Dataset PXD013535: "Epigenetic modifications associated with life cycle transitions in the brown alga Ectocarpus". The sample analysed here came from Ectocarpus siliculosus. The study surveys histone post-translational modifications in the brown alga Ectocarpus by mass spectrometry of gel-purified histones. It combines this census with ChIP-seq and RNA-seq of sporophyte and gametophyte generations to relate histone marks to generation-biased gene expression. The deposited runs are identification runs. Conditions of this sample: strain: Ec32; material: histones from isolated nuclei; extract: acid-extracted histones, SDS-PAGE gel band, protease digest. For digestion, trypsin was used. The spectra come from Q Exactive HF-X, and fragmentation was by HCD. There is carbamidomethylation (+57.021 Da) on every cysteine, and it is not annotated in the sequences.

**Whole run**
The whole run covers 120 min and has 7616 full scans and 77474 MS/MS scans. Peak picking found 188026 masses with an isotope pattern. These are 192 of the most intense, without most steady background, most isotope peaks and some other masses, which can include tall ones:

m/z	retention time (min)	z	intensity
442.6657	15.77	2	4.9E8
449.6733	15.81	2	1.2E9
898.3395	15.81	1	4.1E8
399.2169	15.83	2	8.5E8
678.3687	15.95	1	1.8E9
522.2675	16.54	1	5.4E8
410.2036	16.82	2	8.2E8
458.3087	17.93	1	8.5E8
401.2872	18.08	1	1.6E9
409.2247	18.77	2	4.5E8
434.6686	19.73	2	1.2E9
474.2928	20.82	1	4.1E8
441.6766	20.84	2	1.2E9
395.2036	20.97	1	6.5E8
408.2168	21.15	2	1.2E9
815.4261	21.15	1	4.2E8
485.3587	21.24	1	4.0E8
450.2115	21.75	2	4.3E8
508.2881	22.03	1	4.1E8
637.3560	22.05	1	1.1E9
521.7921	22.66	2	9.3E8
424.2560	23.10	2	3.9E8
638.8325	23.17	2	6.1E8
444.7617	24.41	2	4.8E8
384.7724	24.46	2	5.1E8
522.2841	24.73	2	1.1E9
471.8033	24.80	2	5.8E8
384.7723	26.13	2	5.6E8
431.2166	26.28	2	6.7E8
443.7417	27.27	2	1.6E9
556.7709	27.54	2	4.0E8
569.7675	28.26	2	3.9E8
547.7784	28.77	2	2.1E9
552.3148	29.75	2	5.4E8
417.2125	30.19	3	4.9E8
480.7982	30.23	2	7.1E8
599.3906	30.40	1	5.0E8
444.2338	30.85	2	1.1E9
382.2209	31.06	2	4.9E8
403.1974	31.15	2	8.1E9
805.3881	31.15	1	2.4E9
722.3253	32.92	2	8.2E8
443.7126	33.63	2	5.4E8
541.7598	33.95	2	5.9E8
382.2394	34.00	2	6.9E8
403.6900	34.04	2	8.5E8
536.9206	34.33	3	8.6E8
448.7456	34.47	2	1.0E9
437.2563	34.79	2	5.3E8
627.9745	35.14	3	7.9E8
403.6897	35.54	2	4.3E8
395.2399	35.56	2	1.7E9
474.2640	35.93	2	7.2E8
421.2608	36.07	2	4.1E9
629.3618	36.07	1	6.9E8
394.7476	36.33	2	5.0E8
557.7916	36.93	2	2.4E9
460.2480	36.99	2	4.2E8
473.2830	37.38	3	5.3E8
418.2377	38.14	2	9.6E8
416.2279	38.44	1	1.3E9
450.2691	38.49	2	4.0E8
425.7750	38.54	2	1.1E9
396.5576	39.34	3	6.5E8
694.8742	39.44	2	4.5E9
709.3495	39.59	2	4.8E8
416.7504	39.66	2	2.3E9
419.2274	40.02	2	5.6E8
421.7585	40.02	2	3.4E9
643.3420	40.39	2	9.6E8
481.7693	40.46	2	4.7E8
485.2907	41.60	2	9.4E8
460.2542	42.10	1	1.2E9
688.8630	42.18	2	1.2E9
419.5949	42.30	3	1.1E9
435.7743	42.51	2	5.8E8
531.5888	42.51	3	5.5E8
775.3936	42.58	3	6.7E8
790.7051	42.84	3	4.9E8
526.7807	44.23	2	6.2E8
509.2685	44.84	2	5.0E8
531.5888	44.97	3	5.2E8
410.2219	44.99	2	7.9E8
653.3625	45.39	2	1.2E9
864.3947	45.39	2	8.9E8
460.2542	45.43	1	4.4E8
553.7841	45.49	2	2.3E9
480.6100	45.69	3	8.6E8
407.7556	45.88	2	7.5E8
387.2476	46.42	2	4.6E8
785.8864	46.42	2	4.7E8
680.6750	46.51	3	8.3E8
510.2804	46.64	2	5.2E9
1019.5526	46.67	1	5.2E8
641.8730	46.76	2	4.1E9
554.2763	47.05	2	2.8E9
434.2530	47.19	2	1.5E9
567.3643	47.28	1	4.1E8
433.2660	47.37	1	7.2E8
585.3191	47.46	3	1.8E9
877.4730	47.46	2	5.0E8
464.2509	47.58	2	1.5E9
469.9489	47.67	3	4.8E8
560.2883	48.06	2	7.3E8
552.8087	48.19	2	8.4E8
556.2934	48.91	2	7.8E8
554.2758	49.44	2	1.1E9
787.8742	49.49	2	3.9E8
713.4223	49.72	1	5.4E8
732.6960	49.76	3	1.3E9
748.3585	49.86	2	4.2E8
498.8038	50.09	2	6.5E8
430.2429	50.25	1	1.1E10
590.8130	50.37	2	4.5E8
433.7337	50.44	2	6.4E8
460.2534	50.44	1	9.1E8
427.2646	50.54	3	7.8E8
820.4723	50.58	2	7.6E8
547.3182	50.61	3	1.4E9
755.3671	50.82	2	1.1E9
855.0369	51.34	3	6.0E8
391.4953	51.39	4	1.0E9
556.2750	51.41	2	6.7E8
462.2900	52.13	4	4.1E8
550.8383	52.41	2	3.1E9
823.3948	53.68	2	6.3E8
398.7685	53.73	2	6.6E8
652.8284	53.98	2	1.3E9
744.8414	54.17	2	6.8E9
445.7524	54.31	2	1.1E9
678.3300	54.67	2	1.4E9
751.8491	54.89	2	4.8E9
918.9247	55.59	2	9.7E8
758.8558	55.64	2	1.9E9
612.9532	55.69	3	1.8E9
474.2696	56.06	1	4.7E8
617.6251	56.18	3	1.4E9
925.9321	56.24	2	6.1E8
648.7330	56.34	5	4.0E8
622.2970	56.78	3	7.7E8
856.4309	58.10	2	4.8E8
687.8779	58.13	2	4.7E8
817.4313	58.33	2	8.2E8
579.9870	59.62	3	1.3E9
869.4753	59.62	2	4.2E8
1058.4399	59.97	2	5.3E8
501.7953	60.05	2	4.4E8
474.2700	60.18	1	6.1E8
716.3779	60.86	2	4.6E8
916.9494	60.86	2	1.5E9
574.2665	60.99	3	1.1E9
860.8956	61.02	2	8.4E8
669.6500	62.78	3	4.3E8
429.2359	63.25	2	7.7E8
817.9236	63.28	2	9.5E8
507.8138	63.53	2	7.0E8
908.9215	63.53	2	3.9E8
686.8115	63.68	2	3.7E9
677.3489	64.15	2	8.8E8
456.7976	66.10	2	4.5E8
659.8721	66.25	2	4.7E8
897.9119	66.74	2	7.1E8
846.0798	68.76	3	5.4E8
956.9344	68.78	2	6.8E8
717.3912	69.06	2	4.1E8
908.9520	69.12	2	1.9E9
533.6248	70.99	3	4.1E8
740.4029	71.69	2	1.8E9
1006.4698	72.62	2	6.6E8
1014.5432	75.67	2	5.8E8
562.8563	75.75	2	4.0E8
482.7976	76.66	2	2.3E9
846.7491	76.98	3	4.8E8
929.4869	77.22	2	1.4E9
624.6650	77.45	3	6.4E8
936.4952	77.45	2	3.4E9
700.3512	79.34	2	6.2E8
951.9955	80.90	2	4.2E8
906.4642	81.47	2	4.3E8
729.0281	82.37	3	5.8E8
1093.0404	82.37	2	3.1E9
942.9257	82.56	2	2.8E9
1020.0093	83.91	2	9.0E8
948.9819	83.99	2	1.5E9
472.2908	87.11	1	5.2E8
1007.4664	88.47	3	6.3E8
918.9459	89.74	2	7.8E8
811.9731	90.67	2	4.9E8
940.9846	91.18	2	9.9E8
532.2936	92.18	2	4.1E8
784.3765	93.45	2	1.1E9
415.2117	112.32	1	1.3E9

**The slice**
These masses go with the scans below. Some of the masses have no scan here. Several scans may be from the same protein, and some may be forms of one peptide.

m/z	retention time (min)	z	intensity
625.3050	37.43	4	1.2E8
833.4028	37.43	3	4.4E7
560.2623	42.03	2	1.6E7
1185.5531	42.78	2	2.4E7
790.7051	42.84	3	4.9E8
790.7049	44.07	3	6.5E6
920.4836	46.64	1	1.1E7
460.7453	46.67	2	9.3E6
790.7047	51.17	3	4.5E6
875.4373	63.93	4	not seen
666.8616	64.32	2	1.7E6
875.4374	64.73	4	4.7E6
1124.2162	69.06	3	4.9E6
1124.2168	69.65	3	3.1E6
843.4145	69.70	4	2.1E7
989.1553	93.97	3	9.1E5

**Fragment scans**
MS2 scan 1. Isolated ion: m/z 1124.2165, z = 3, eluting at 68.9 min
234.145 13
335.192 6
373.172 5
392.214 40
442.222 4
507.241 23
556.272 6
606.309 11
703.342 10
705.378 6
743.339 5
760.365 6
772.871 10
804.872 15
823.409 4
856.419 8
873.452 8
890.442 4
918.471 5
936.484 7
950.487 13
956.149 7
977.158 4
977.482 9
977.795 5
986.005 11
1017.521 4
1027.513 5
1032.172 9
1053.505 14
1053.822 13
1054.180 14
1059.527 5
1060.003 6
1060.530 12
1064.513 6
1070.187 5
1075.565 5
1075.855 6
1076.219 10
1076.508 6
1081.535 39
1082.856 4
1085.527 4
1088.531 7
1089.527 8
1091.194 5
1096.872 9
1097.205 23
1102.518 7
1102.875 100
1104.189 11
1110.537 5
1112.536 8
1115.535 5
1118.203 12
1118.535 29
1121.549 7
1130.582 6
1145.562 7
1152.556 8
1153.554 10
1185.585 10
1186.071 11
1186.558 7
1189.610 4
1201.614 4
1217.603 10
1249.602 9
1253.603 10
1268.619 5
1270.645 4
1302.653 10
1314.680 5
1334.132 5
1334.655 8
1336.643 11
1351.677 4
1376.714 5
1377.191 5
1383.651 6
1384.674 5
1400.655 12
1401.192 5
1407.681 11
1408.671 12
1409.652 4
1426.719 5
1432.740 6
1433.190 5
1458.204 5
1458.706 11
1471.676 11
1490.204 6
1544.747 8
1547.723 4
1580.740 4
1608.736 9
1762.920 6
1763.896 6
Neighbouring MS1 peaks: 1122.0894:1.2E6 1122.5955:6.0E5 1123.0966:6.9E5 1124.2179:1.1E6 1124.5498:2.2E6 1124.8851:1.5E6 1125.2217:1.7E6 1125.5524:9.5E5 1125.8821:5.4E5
Rank 1: VINDNFGIKEALM[Oxidation]TTVHAM[Dioxidation]TATQMVVDGTSK
Match probability: 50%
Runners-up: VINDNFGIKEALM[Oxidation]TTVHAMTATQM[Dioxidation]VVDGTSK, 35%
Source protein: Glyceraldehyde-3-phosphate dehydrogenase (GAP, D7FSU9)
Fragment assignments (first sequence):
234.145: y2
335.192: y3
373.172: int. VDGT
392.214: y4
507.241: y5
556.272: b5
606.309: y6
703.342: b6
705.378: y7
743.339: b7-NH3
760.365: b7
804.872: y15^2
823.409: b15-H2O^2
856.419: b8-NH3
873.452: b8
950.487: b17^2
977.482: b18-NH3^2
986.005: b18^2
1053.505: y29^3
1076.508: y20-H2O^2
1091.194: y30^3
1118.203: p-H2O^3
1118.535: p-NH3^3
1130.582: b10
1153.554: b21^2
1201.614: b11
1217.603: y23-CH4SO^2
1249.602: y23^2
1302.653: y25-CH4SO^2
1334.655: y25^2
1400.655: y13
1471.676: y14
1490.204: b27^2
1608.736: y15
1762.920: b16

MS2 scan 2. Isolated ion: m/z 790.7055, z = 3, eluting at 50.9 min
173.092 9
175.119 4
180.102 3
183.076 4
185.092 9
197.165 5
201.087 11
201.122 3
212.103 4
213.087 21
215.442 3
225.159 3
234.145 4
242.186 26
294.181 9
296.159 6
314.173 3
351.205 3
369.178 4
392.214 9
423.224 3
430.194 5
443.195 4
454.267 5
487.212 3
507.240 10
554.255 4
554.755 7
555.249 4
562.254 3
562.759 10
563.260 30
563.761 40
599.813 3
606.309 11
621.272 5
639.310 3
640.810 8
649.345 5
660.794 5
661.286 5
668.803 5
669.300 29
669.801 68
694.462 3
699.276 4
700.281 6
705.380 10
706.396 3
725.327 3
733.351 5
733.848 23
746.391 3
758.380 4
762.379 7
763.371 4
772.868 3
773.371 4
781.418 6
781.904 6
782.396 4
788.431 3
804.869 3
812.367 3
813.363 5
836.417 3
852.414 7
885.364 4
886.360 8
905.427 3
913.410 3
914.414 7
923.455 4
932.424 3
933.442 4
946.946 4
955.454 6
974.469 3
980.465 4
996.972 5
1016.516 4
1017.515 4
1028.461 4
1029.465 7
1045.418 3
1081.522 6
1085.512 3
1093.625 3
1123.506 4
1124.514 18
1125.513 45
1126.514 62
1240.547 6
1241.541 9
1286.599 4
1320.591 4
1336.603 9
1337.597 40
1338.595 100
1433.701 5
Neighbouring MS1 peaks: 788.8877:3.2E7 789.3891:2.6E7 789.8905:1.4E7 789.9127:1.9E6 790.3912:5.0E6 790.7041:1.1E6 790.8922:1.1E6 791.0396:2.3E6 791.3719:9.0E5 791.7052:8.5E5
Rank 1: EALM[Oxidation]TTVHAM[Dioxidation]TATQMVVDGTSK
Match probability: 35%
Source protein: Glyceraldehyde-3-phosphate dehydrogenase (GAP, D7FSU9), if the peptide is right
Fragment assignments:
173.092: a2
183.076: b2-H2O
201.087: b2
234.145: y2
296.159: b3-H2O
314.173: b3
392.214: y4
443.195: b4-H2O
507.240: y5
562.254: b5
606.309: y6
705.380: y7
762.379: b7
804.869: y15^2
836.417: y8
946.946: y18-NH3^2
955.454: y18^2
1085.512: y20^2

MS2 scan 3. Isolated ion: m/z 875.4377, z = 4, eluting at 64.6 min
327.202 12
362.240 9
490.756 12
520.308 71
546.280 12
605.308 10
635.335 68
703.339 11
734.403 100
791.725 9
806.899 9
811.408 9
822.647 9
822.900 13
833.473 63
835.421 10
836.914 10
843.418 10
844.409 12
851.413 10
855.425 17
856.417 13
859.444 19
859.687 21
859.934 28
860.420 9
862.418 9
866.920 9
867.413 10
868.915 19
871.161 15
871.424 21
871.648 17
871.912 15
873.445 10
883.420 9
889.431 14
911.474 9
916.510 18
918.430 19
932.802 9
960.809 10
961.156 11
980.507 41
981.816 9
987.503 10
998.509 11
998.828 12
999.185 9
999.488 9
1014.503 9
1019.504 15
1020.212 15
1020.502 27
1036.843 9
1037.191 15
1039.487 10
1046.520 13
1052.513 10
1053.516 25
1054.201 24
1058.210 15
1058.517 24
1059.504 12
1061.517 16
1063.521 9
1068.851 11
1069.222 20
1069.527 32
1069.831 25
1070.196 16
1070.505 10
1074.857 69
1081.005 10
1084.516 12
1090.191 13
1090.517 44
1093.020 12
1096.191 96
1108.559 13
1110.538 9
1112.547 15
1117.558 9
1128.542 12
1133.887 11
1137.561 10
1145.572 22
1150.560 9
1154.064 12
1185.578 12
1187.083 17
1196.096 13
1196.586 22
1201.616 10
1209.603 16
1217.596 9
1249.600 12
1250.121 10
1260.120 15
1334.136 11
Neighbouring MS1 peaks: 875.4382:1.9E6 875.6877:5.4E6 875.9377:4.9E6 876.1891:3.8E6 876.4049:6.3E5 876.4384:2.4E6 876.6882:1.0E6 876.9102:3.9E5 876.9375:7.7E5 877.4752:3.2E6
Rank 1: VINDNFGIKEALMTTVHAM[Dioxidation]TATQM[Oxidation]VVDGTSKK
Match probability: 50%
Runners-up: VINDNFGIKEALM[Dioxidation]TTVHAMTATQM[Oxidation]VVDGTSKK, 35%
Source protein: Glyceraldehyde-3-phosphate dehydrogenase (GAP, D7FSU9)
Fragment assignments (first sequence):
327.202: b3
362.240: y3
490.756: y9^2
520.308: y5
546.280: y10-NH3^2
605.308: y11^2
635.335: y6
703.339: b6
734.403: y7
833.473: y8
855.425: b8-H2O
856.417: b8-NH3
873.445: b8
889.431: b24^3
916.510: y9-CH4SO
932.802: y26^3
980.507: y9
981.816: y27^3
1084.516: y20-NH3^2
1093.020: y20^2
1096.191: y30^3
1108.559: y10
1133.887: y31^3
1145.572: b21^2
1187.083: b22-H2O^2
1196.096: b22^2
1201.616: b11
1209.603: y11
1217.596: y23-CH4SO^2
1249.600: y23^2
1260.120: b23^2

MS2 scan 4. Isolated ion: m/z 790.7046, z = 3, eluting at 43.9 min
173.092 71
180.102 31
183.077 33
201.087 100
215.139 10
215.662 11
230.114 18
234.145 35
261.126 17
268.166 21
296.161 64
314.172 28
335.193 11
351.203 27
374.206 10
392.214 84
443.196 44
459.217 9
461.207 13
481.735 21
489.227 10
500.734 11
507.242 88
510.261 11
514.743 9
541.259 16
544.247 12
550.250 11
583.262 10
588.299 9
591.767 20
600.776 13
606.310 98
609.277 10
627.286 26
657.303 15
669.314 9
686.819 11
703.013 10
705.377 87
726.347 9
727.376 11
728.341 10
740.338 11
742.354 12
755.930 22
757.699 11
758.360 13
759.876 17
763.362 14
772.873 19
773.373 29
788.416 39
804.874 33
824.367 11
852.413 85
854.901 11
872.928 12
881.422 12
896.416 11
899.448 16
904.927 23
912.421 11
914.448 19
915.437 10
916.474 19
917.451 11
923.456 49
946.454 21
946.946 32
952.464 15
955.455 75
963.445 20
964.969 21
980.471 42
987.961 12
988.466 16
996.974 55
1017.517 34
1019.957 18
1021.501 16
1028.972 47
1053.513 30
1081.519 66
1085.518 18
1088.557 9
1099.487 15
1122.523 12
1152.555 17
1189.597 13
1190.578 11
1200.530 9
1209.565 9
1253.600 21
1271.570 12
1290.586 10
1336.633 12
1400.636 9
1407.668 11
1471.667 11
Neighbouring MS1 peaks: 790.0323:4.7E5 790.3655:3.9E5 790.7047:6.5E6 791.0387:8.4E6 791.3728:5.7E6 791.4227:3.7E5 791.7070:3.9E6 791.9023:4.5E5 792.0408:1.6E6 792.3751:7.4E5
Rank 1: EALM[Dioxidation]TTVHAMTATQM[Oxidation]VVDGTSK
Match probability: 50%
Runners-up: EALMTTVHAM[Dioxidation]TATQM[Oxidation]VVDGTSK, 35%
Source protein: Glyceraldehyde-3-phosphate dehydrogenase (GAP, D7FSU9)
Fragment assignments (first sequence):
173.092: a2
183.077: b2-H2O
201.087: b2
230.114: int. TQ
234.145: y2
296.161: b3-H2O
314.172: b3
335.193: y3
374.206: y4-H2O
392.214: y4
461.207: int. M[Oxidation]VVD
481.735: y9-H2O^2
489.227: y5-H2O
507.242: y5
541.259: y10^2
550.250: b10-H2O^2
588.299: y6-H2O
600.776: b11-H2O^2
606.310: y6
686.819: b13-H2O^2
705.377: y7
728.341: y14^2
788.416: y8-CH4SO
824.367: b15-H2O^2
852.413: y8
916.474: y9-CH4SO
963.445: y9-NH3
980.471: y9
996.974: y19-CH4SO^2
1017.517: y10-CH4SO
1019.957: y19-H2O^2
1028.972: y19^2
1053.513: y20-CH4SO^2
1081.519: y10
1085.518: y20^2
1088.557: y11-CH4SO
1099.487: b10-H2O
1152.555: y11
1200.530: b11-H2O
1253.600: y12
1271.570: b12-H2O

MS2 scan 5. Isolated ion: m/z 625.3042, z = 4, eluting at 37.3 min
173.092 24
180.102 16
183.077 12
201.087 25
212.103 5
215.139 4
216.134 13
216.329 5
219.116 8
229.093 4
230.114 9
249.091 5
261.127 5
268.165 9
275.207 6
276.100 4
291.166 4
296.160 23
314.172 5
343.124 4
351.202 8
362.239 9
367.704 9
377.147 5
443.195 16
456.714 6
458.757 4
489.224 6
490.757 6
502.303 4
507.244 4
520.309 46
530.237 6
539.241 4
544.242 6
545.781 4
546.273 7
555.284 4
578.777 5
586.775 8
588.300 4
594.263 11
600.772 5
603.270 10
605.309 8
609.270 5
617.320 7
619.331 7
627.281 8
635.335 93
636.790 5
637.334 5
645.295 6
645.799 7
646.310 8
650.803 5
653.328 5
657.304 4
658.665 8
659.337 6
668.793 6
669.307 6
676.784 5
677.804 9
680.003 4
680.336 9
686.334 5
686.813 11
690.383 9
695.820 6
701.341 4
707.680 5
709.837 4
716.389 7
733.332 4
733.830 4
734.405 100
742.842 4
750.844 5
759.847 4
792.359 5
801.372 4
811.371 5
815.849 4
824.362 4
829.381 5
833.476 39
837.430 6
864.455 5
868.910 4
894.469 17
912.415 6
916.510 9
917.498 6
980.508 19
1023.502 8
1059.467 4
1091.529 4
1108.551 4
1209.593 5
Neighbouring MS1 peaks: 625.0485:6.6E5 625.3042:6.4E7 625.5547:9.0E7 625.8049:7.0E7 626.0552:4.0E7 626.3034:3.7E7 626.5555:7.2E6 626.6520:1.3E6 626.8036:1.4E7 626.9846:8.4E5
Rank 1: EALMTTVHAM[Dioxidation]TATQM[Oxidation]VVDGTSKK
Match probability: 60%
Runners-up: EALM[Dioxidation]TTVHAMTATQM[Oxidation]VVDGTSKK, 25%
Source protein: Glyceraldehyde-3-phosphate dehydrogenase (GAP, D7FSU9)
Fragment assignments (first sequence):
173.092: a2
183.077: b2-H2O
201.087: b2
212.103: int. TQ-H2O
216.134: int. SK
230.114: int. TQ
275.207: y2
276.100: int. QM[Oxidation]
296.160: b3-H2O
314.172: b3
362.239: y3
367.704: y7^2
377.147: int. TQM[Oxidation]
458.757: y9-CH4SO^2
490.757: y9^2
502.303: y5-H2O
520.309: y5
545.781: y10-H2O^2
546.273: y10-NH3^2
600.772: b11-H2O^2
605.309: y11^2
617.320: y6-H2O
635.335: y6
645.295: b12^2
645.799: b12^2+i
686.813: b13-H2O^2
695.820: b13^2
716.389: y7-H2O
734.405: y7
750.844: b14-H2O^2
759.847: b14^2
824.362: b15-H2O^2
833.476: y8
916.510: y9-CH4SO
980.508: y9
1091.529: y10-NH3

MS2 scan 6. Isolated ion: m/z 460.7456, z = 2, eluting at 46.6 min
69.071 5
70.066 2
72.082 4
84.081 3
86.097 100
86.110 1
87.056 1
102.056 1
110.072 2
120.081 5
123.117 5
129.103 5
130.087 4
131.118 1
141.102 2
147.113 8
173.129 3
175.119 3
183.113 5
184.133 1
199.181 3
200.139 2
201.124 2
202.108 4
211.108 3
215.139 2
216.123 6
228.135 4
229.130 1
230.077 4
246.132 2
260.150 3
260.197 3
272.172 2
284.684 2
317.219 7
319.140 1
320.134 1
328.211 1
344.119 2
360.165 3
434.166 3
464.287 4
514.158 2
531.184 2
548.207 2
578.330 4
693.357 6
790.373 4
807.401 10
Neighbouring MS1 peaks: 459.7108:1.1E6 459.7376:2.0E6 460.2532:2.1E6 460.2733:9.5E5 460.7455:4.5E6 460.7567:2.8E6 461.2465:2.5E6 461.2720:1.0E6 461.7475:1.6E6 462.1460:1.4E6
Rank 1: INDNFGIK
Match probability: 99%
Source protein: Glyceraldehyde-3-phosphate dehydrogenase (GAP, D7FSU9)
Fragment assignments:
84.081: Imm-K-NH3
86.097: Imm-L/I
87.056: Imm-N
120.081: Imm-F
129.103: y1-H2O
130.087: y1-NH3
147.113: y1
200.139: a2
211.108: b2-NH3
228.135: b2
230.077: int. ND
260.197: y2
317.219: y3
319.140: int. NFG
344.119: int. NDN
434.166: int. DNFG
464.287: y4
578.330: y5
693.357: y6
790.373: y7-NH3
807.401: y7

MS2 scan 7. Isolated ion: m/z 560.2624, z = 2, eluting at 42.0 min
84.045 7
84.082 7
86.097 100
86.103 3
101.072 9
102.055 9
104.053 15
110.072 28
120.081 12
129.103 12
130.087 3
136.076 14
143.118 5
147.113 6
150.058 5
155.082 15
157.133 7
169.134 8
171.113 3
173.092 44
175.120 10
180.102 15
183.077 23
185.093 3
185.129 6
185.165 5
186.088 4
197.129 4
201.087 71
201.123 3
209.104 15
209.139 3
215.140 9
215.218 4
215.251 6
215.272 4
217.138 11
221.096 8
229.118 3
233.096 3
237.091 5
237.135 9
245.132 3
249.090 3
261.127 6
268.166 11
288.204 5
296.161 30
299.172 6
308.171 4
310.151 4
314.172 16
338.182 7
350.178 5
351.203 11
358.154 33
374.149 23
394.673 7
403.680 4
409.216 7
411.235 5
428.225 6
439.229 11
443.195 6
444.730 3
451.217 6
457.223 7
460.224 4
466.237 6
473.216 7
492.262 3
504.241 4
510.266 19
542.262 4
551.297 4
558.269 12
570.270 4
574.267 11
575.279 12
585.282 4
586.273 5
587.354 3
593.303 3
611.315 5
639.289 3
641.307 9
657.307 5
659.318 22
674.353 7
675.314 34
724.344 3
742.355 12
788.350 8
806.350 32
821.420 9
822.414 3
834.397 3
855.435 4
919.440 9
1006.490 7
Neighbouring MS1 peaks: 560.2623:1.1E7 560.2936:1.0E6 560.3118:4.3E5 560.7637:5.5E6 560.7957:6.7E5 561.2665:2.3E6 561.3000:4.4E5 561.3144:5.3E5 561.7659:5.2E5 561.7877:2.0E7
Rank 1: EALM[Oxidation]TTVHAM
Match probability: 98%
Source protein: Glyceraldehyde-3-phosphate dehydrogenase (GAP, D7FSU9)
Fragment assignments:
84.045: Imm-E-H2O
86.097: Imm-L/I
102.055: a1
104.053: Imm-M
110.072: Imm-H
150.058: y1
157.133: int. AL-CO
173.092: a2
183.077: b2-H2O
185.129: int. AL
201.087: b2
201.123: int. TV
209.104: int. HA
209.139: int. VH-CO
221.096: y2
237.135: int. VH
249.090: int. M[Oxidation]T
261.127: int. LM[Oxidation]
296.161: b3-H2O
308.171: int. VHA
314.172: b3
338.182: int. TVH
358.154: y3
394.673: y7-H2O^2
403.680: y7^2
409.216: int. TVHA
428.225: y8-CH4SO^2
439.229: int. TTVH
443.195: b4-H2O
451.217: y8-H2O^2
457.223: y4
460.224: y8^2
558.269: y5
641.307: y6-H2O
659.318: y6
742.355: y7-CH4SO
788.350: y7-H2O
806.350: y7
855.435: y8-CH4SO
919.440: y8

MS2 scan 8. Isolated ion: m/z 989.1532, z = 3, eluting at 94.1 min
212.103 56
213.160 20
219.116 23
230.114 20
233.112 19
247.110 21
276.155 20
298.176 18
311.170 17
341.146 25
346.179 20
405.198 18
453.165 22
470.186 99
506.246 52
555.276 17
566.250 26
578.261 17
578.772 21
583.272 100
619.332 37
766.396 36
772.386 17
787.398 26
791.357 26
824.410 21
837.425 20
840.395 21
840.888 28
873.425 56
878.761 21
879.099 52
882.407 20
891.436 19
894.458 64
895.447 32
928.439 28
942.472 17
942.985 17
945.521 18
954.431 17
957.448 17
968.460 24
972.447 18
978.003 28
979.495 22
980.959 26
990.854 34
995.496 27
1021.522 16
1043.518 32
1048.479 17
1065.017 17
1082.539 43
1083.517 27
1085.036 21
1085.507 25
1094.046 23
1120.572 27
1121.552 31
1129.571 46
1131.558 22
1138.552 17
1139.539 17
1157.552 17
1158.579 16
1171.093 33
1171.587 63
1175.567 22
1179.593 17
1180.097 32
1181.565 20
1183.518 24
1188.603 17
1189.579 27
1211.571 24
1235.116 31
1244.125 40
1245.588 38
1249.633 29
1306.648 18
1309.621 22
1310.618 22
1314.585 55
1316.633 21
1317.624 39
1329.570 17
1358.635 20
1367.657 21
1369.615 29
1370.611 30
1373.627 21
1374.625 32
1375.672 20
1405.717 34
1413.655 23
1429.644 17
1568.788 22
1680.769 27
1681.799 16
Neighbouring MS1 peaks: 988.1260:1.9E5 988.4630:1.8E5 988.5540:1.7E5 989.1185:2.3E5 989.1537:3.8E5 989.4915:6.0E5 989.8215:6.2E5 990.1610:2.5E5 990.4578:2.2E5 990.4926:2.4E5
Rank 1: VINDNFGIKEALMTTVHAMTATQM[Oxidation]VVD
Match probability: 75%
Source protein: Glyceraldehyde-3-phosphate dehydrogenase (GAP, D7FSU9), if the peptide is right
Fragment assignments:
213.160: b2
233.112: y2
824.410: b15^2
942.472: b17^2
978.003: b18^2
1043.518: b19^2
1085.036: b20-H2O^2
1094.046: b20^2
1120.572: b21-H2O^2
1129.571: b21^2
1171.093: b22-H2O^2
1171.587: b22-NH3^2
1180.097: b22^2
1235.116: b23-H2O^2
1244.125: b23^2
1317.624: b24^2
1358.635: b25-NH3^2

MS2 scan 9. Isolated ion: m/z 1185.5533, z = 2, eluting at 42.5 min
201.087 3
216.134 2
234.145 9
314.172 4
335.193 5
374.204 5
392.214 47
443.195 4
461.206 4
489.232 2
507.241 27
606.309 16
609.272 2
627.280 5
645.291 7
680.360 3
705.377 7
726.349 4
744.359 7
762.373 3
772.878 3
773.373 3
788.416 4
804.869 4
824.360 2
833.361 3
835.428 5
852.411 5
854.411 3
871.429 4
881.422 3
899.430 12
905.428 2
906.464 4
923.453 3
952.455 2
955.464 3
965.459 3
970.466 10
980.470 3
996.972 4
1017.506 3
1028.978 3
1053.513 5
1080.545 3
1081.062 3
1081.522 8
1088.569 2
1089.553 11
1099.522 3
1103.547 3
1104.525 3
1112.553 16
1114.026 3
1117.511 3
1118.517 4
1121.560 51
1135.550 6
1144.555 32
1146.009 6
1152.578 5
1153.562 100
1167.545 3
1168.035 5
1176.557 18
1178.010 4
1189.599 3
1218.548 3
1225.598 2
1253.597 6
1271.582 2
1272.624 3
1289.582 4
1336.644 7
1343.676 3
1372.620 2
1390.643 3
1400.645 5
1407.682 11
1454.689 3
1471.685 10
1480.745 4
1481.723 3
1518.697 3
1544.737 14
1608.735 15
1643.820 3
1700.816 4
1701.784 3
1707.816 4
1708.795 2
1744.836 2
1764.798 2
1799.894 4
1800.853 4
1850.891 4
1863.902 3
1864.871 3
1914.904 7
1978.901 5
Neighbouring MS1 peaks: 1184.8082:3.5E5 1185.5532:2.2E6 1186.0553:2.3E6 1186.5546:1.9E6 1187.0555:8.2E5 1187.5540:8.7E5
Against scan 7, this peptide measures about 1250.58 Da heavier. Recurring here: scan 7's b2 and b3. Moved by the same mass, divided by the ion's charge: scan 7's y1 to 1400.645 (y13 here), y2 to 1471.685 (y14 here), y3 to 1608.735 (y15 here), y4 to 1707.816 (y16 here), y7^2 to 1028.978 (y19^2 here).
Rank 1: EALM[Oxidation]TTVHAM[Dioxidation]TATQMVVDGTSK
Match probability: 55%
Runners-up: EALM[Oxidation]TTVHAMTATQM[Dioxidation]VVDGTSK, 35%
Source protein: Glyceraldehyde-3-phosphate dehydrogenase (GAP, D7FSU9)
Fragment assignments (first sequence):
201.087: b2
216.134: y2-H2O
234.145: y2
314.172: b3
335.193: y3
374.204: y4-H2O
392.214: y4
443.195: b4-H2O
461.206: b4
489.232: y5-H2O
507.241: y5
606.309: y6
645.291: b6-H2O
705.377: y7
744.359: b7-H2O
762.373: b7
804.869: y15^2
824.360: b15-H2O^2
833.361: b15^2
835.428: b8-CH4SO
854.411: y16^2
871.429: a8
881.422: b8-H2O
899.430: b8
906.464: b9-CH4SO
952.455: b9-H2O
955.464: y18^2
970.466: b9
996.972: y19-CH4SO^2
1028.978: y19^2
1153.562: p-CH4SO^2
1176.557: p-H2O^2
1400.645: y13
1471.685: y14
1608.735: y15
1707.816: y16
1764.798: b16
1914.904: b18-CH4SO
1978.901: b18

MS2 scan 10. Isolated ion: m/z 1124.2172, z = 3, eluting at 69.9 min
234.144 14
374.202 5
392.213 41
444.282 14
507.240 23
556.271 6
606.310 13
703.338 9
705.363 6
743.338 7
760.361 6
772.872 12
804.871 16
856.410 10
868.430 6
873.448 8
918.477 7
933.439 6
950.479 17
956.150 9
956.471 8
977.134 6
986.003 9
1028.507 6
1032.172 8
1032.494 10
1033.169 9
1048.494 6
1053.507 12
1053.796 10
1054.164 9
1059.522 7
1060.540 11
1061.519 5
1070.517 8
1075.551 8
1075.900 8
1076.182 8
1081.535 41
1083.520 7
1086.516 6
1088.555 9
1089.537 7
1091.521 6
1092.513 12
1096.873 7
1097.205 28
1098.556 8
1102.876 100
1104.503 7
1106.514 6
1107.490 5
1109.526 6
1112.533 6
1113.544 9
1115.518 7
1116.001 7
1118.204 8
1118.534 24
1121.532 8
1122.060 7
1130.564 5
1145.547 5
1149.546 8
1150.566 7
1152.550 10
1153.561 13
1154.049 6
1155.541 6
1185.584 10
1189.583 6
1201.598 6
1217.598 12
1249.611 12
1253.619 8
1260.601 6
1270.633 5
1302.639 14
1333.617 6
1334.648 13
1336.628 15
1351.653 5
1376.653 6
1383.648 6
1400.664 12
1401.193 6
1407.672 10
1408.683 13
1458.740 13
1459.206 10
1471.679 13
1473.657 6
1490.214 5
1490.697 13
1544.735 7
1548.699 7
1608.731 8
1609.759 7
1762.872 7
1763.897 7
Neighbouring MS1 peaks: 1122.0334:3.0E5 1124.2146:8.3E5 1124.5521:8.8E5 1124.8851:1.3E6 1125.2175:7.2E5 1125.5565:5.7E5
Rank 1: VINDNFGIKEALM[Oxidation]TTVHAM[Dioxidation]TATQMVVDGTSK
Match probability: 80%
Source protein: Glyceraldehyde-3-phosphate dehydrogenase (GAP, D7FSU9), if the peptide is right
Fragment assignments:
234.144: y2
374.202: y4-H2O
392.213: y4
507.240: y5
556.271: b5
606.310: y6
703.338: b6
743.338: b7-NH3
760.361: b7
804.871: y15^2
856.410: b8-NH3
873.448: b8
950.479: b17^2
986.003: b18^2
1048.494: y10-NH3
1102.876: p-CH4SO^3
1109.526: b20-NH3^2
1113.544: b10-NH3
1118.204: p-H2O^3
1118.534: p-NH3^3
1153.561: b21^2
1217.598: y23-CH4SO^2
1249.611: y23^2
1333.617: b24^2
1334.648: y25^2
1471.679: y14
1490.214: b27^2
1608.731: y15

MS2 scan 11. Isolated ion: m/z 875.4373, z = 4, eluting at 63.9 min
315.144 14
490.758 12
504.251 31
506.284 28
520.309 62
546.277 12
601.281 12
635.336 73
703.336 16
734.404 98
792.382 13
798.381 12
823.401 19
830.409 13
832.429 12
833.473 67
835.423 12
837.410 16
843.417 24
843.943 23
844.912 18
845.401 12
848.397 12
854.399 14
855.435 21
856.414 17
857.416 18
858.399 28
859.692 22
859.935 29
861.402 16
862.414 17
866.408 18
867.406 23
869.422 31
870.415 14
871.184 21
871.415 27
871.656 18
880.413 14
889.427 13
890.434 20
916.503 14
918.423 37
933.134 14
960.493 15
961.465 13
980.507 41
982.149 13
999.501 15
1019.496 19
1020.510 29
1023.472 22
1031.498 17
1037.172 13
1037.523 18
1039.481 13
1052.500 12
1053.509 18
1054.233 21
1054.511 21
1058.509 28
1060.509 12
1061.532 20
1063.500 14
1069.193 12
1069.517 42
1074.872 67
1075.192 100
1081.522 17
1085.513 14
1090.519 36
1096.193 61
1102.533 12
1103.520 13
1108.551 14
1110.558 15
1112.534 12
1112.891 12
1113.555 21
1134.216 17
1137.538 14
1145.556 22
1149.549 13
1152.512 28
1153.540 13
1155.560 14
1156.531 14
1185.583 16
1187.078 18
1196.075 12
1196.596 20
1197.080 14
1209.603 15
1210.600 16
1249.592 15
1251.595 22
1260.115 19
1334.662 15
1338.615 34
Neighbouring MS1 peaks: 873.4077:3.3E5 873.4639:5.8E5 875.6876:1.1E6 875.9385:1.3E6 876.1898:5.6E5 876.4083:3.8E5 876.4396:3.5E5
Rank 1: VINDNFGIKEALM[Dioxidation]TTVHAMTATQM[Oxidation]VVDGTSKK
Match probability: 20%
Runners-up: VINDNFGIKEALMTTVHAM[Dioxidation]TATQM[Oxidation]VVDGTSKK, 15%
Source protein: Glyceraldehyde-3-phosphate dehydrogenase (GAP, D7FSU9), if the peptide is right
Fragment assignments (first sequence):
490.758: y9^2
520.309: y5
546.277: y10-NH3^2
635.336: y6
703.336: b6
734.404: y7
792.382: y15^2
833.473: y8
855.435: b8-H2O
856.414: b8-NH3
857.416: b8-NH3+i
871.184: p-NH3^4
889.427: b24^3
916.503: y9-CH4SO
980.507: y9
1096.193: y30^3
1108.551: y10
1113.555: b10-NH3
1145.556: b21^2
1149.549: y21^2
1187.078: b22-H2O^2
1196.075: b22^2
1209.603: y11
1210.600: y11+i
1249.592: y23^2
1251.595: b23-NH3^2
1260.115: b23^2

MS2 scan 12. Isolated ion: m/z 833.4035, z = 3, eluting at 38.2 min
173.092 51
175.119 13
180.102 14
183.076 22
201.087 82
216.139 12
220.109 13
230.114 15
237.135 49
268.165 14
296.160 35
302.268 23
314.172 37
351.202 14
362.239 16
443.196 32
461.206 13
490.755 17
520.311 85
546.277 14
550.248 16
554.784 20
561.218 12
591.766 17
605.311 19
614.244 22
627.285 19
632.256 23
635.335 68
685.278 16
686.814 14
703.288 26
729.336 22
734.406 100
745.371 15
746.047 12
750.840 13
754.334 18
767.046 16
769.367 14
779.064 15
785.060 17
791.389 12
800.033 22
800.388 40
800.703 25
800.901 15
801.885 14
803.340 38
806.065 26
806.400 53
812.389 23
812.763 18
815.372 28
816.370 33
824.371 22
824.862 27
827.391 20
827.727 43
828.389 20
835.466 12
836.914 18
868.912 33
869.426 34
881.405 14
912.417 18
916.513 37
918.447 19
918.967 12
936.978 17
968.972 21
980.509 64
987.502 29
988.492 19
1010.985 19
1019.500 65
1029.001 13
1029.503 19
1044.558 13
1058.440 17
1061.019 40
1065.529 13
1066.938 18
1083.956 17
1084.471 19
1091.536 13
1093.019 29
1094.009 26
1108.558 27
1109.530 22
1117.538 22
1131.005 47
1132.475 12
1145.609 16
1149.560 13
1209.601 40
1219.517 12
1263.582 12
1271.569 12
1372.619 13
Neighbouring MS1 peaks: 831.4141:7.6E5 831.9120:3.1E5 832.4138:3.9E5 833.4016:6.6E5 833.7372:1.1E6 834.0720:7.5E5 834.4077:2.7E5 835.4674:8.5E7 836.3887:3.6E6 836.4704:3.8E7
Rank 1: EALMTTVHAM[Dioxidation]TATQM[Oxidation]VVDGTSKK
Match probability: 30%
Runners-up: EALM[Dioxidation]TTVHAMTATQM[Oxidation]VVDGTSKK, 10%
Source protein: Glyceraldehyde-3-phosphate dehydrogenase (GAP, D7FSU9), if the peptide is right
Fragment assignments (first sequence):
173.092: a2
183.076: b2-H2O
201.087: b2
296.160: b3-H2O
314.172: b3
362.239: y3
461.206: int. M[Oxidation]VVD
490.755: y9^2
520.311: y5
546.277: y10-NH3^2
550.248: b10-H2O^2
554.784: y10^2
605.311: y11^2
635.335: y6
686.814: b13-H2O^2
734.406: y7
750.840: b14-H2O^2
824.371: b15-H2O^2
824.862: b15-NH3^2
827.391: p-H2O^3
827.727: p-NH3^3
916.513: y9-CH4SO
980.509: y9
1061.019: y20-CH4SO^2
1091.536: y10-NH3
1093.019: y20^2
1108.558: y10
1145.609: y11-CH4SO
1149.560: y21^2
1209.601: y11
1271.569: b12-H2O
1372.619: b13-H2O

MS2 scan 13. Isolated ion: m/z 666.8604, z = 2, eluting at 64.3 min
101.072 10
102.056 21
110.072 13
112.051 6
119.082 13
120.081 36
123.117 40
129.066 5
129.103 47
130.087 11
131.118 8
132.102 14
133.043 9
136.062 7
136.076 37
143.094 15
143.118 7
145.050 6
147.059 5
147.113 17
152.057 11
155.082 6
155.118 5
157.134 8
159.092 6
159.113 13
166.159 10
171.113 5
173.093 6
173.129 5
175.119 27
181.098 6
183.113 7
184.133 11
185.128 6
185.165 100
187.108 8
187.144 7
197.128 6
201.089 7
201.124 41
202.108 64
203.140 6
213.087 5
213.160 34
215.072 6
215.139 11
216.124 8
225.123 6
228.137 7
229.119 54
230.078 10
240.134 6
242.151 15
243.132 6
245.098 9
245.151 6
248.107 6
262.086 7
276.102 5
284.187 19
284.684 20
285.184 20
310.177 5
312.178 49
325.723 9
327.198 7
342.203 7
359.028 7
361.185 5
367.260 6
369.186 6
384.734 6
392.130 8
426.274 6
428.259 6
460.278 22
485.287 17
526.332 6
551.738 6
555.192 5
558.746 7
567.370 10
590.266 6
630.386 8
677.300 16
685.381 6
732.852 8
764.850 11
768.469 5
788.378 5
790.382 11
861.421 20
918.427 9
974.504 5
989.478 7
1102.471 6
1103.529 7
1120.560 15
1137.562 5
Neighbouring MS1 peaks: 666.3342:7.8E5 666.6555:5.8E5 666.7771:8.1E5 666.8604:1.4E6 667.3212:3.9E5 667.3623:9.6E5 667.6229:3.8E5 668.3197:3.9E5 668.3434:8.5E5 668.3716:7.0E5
Rank 1: VINDNFGIKEAL
Match probability: 80%
Source protein: Glyceraldehyde-3-phosphate dehydrogenase (GAP, D7FSU9), if the peptide is right
Fragment assignments:
102.056: Imm-E
120.081: Imm-F
132.102: y1
185.128: y2-H2O
185.165: a2
203.140: y2
213.160: b2
310.177: b3-NH3
460.278: y4
630.386: y6
1103.529: y10-NH3
1120.560: y10

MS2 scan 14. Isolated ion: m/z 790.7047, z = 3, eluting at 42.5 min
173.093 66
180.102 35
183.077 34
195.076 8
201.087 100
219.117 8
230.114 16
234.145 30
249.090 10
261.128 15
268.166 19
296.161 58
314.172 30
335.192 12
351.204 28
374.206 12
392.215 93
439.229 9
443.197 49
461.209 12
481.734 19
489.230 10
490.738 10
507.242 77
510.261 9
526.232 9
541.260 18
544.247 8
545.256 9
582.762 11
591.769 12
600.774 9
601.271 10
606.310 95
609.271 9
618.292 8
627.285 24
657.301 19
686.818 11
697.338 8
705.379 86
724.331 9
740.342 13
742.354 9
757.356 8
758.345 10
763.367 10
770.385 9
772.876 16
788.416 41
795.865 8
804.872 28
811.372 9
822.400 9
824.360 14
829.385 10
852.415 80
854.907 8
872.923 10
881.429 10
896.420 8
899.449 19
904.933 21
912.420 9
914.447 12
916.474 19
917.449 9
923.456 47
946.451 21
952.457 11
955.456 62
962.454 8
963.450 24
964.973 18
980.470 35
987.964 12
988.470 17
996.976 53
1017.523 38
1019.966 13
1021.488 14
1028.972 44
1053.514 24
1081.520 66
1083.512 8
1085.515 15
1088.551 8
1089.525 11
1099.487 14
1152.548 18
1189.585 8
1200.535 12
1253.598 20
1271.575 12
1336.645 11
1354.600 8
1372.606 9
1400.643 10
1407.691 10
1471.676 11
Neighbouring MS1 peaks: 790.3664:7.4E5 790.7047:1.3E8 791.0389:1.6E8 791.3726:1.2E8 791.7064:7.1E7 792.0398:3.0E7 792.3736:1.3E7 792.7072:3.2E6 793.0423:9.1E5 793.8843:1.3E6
Against scan 7, this peptide measures about 1250.58 Da heavier. Shared peaks include scan 7's b2 and b3. Shifted by that mass, divided by the ion's charge: that scan's y7^2 to 1028.972 (y19^2 here), y8^2 to 1085.515 (y20^2 here).
Rank 1: EALMTTVHAM[Dioxidation]TATQM[Oxidation]VVDGTSK
Match probability: 65%
Runners-up: EALM[Dioxidation]TTVHAMTATQM[Oxidation]VVDGTSK, 15%
Source protein: Glyceraldehyde-3-phosphate dehydrogenase (GAP, D7FSU9)
Fragment assignments (first sequence):
173.093: a2
183.077: b2-H2O
201.087: b2
230.114: int. TQ
234.145: y2
296.161: b3-H2O
314.172: b3
335.192: y3
374.206: y4-H2O
392.215: y4
439.229: int. TTVH
461.209: int. M[Oxidation]VVD
481.734: y9-H2O^2
489.230: y5-H2O
490.738: y9^2
507.242: y5
541.260: y10^2
600.774: b11-H2O^2
601.271: b11-H2O^2+i
606.310: y6
686.818: b13-H2O^2
705.379: y7
788.416: y8-CH4SO
824.360: b15-H2O^2
852.415: y8
916.474: y9-CH4SO
962.454: y9-H2O
963.450: y18^2
980.470: y9
996.976: y19-CH4SO^2
1017.523: y10-CH4SO
1019.966: y19-H2O^2
1028.972: y19^2
1053.514: y20-CH4SO^2
1081.520: y10
1085.515: y20^2
1099.487: b10-H2O
1152.548: y11
1200.535: b11-H2O
1253.598: y12
1271.575: b12-H2O

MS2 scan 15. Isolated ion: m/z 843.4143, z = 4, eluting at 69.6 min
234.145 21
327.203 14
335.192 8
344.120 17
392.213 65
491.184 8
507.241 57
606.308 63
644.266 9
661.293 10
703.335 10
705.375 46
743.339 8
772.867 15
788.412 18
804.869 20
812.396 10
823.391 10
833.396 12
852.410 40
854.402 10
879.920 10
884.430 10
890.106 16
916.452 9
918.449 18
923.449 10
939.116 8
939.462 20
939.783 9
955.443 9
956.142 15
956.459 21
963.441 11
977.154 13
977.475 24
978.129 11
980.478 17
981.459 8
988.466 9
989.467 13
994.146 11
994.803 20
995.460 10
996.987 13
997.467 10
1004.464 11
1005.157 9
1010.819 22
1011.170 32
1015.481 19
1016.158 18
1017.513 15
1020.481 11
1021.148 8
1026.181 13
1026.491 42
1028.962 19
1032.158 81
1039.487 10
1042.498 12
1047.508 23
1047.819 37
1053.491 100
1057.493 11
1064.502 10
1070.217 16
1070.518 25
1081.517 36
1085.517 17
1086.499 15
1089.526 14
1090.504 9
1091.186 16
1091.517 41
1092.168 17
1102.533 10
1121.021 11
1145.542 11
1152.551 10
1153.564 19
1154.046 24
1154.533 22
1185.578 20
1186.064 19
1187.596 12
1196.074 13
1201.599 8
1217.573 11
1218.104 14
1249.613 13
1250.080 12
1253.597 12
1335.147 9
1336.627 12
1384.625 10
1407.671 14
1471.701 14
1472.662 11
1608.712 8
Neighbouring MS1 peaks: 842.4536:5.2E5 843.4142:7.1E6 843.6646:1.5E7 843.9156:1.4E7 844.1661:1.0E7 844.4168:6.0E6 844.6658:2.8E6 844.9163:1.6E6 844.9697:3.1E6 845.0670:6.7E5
Rank 1: VINDNFGIKEALM[Dioxidation]TTVHAMTATQM[Oxidation]VVDGTSK
Match probability: 65%
Runners-up: VINDNFGIKEALMTTVHAM[Dioxidation]TATQM[Oxidation]VVDGTSK, 20%
Source protein: Glyceraldehyde-3-phosphate dehydrogenase (GAP, D7FSU9)
Fragment assignments (first sequence):
234.145: y2
327.203: b3
335.192: y3
344.120: int. NDN
392.213: y4
491.184: int. NDNF
507.241: y5
606.308: y6
703.335: b6
705.375: y7
743.339: b7-NH3
788.412: y8-CH4SO
833.396: y23^3
852.410: y8
890.106: y25^3
939.116: y26^3
963.441: y9-NH3
977.154: y27^3
980.478: y9
1015.481: y28^3
1017.513: y10-CH4SO
1028.962: y19^2
1053.491: y29^3
1064.502: y10-NH3
1081.517: y10
1085.517: y20^2
1091.186: y30^3
1091.517: y30^3+i
1121.021: y21^2
1145.542: b21^2
1152.551: y11
1187.596: b22-NH3^2
1196.074: b22^2
1201.599: b11
1249.613: y23^2
1253.597: y12
1384.625: y13

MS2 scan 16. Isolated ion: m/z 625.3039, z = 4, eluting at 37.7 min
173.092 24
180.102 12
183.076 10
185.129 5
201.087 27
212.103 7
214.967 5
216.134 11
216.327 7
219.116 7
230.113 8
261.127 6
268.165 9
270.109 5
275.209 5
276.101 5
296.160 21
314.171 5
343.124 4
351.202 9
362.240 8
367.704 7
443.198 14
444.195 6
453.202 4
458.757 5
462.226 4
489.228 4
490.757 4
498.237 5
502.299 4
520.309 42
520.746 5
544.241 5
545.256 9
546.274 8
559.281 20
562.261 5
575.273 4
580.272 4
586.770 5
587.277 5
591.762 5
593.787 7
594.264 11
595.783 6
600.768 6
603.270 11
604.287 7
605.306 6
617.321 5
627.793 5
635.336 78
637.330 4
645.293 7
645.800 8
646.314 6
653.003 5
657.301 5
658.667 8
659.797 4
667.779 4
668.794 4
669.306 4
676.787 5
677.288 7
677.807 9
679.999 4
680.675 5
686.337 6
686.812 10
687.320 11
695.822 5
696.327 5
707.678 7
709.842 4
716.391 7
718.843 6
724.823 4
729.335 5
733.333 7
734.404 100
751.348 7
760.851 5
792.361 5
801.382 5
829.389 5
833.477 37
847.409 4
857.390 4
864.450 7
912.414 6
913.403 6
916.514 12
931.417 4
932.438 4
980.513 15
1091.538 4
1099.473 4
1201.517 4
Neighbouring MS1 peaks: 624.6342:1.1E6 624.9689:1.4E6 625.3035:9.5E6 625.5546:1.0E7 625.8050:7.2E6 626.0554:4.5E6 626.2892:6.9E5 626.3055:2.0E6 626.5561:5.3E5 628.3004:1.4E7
Rank 1: EALMTTVHAM[Dioxidation]TATQM[Oxidation]VVDGTSKK
Match probability: 55%
Runners-up: EALM[Dioxidation]TTVHAMTATQM[Oxidation]VVDGTSKK, 30%
Source protein: Glyceraldehyde-3-phosphate dehydrogenase (GAP, D7FSU9), if the peptide is right
Fragment assignments (first sequence):
173.092: a2
183.076: b2-H2O
185.129: int. AL
201.087: b2
212.103: int. TQ-H2O
216.134: int. SK
230.113: int. TQ
275.209: y2
276.101: int. QM[Oxidation]
296.160: b3-H2O
314.171: b3
362.240: y3
367.704: y7^2
458.757: y9-CH4SO^2
490.757: y9^2
502.299: y5-H2O
520.309: y5
546.274: y10-NH3^2
600.768: b11-H2O^2
605.306: y11^2
617.321: y6-H2O
635.336: y6
645.293: b12^2
645.800: b12^2+i
686.812: b13-H2O^2
695.822: b13^2
696.327: b13^2+i
716.391: y7-H2O
734.404: y7
833.477: y8
916.514: y9-CH4SO
932.438: b17^2
980.513: y9
1091.538: y10-NH3

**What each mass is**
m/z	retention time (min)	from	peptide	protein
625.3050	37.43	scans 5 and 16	EALMTTVHAM[Dioxidation]TATQM[Oxidation]VVDGTSKK (site uncertain)	GAP
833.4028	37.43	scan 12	EALMTTVHAM[Dioxidation]TATQM[Oxidation]VVDGTSKK (only a guess)	GAP, if the peptide is right
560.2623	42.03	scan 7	EALM[Oxidation]TTVHAM	GAP
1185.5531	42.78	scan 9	EALM[Oxidation]TTVHAM[Dioxidation]TATQMVVDGTSK (site uncertain)	GAP
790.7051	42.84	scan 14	EALMTTVHAM[Dioxidation]TATQM[Oxidation]VVDGTSK (site uncertain)	GAP
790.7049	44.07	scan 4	EALM[Dioxidation]TTVHAMTATQM[Oxidation]VVDGTSK (site uncertain)	GAP
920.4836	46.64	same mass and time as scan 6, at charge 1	INDNFGIK	GAP
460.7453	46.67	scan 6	INDNFGIK	GAP
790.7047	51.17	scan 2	EALM[Oxidation]TTVHAM[Dioxidation]TATQMVVDGTSK (only a guess)	GAP, if the peptide is right
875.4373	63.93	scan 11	VINDNFGIKEALM[Dioxidation]TTVHAMTATQM[Oxidation]VVDGTSKK (only a guess)	GAP, if the peptide is right
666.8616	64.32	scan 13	VINDNFGIKEAL (uncertain)	GAP, if the peptide is right
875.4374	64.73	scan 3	VINDNFGIKEALMTTVHAM[Dioxidation]TATQM[Oxidation]VVDGTSKK (site uncertain)	GAP
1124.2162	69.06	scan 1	VINDNFGIKEALM[Oxidation]TTVHAM[Dioxidation]TATQMVVDGTSK (site uncertain)	GAP
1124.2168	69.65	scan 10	VINDNFGIKEALM[Oxidation]TTVHAM[Dioxidation]TATQMVVDGTSK (uncertain)	GAP, if the peptide is right
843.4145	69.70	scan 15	VINDNFGIKEALM[Dioxidation]TTVHAMTATQM[Oxidation]VVDGTSK (site uncertain)	GAP
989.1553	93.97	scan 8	VINDNFGIKEALMTTVHAMTATQM[Oxidation]VVD (uncertain)	GAP, if the peptide is right

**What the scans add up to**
- Scans 1, 3, 4, 5, 6, 7, 9, 14 and 15: 6 peptides of Glyceraldehyde-3-phosphate dehydrogenase (GAP, D7FSU9). These scans cover residues 205-236 of its 385 residues. Scans 2, 8, 10, 11, 12, 13 and 16 may belong here too.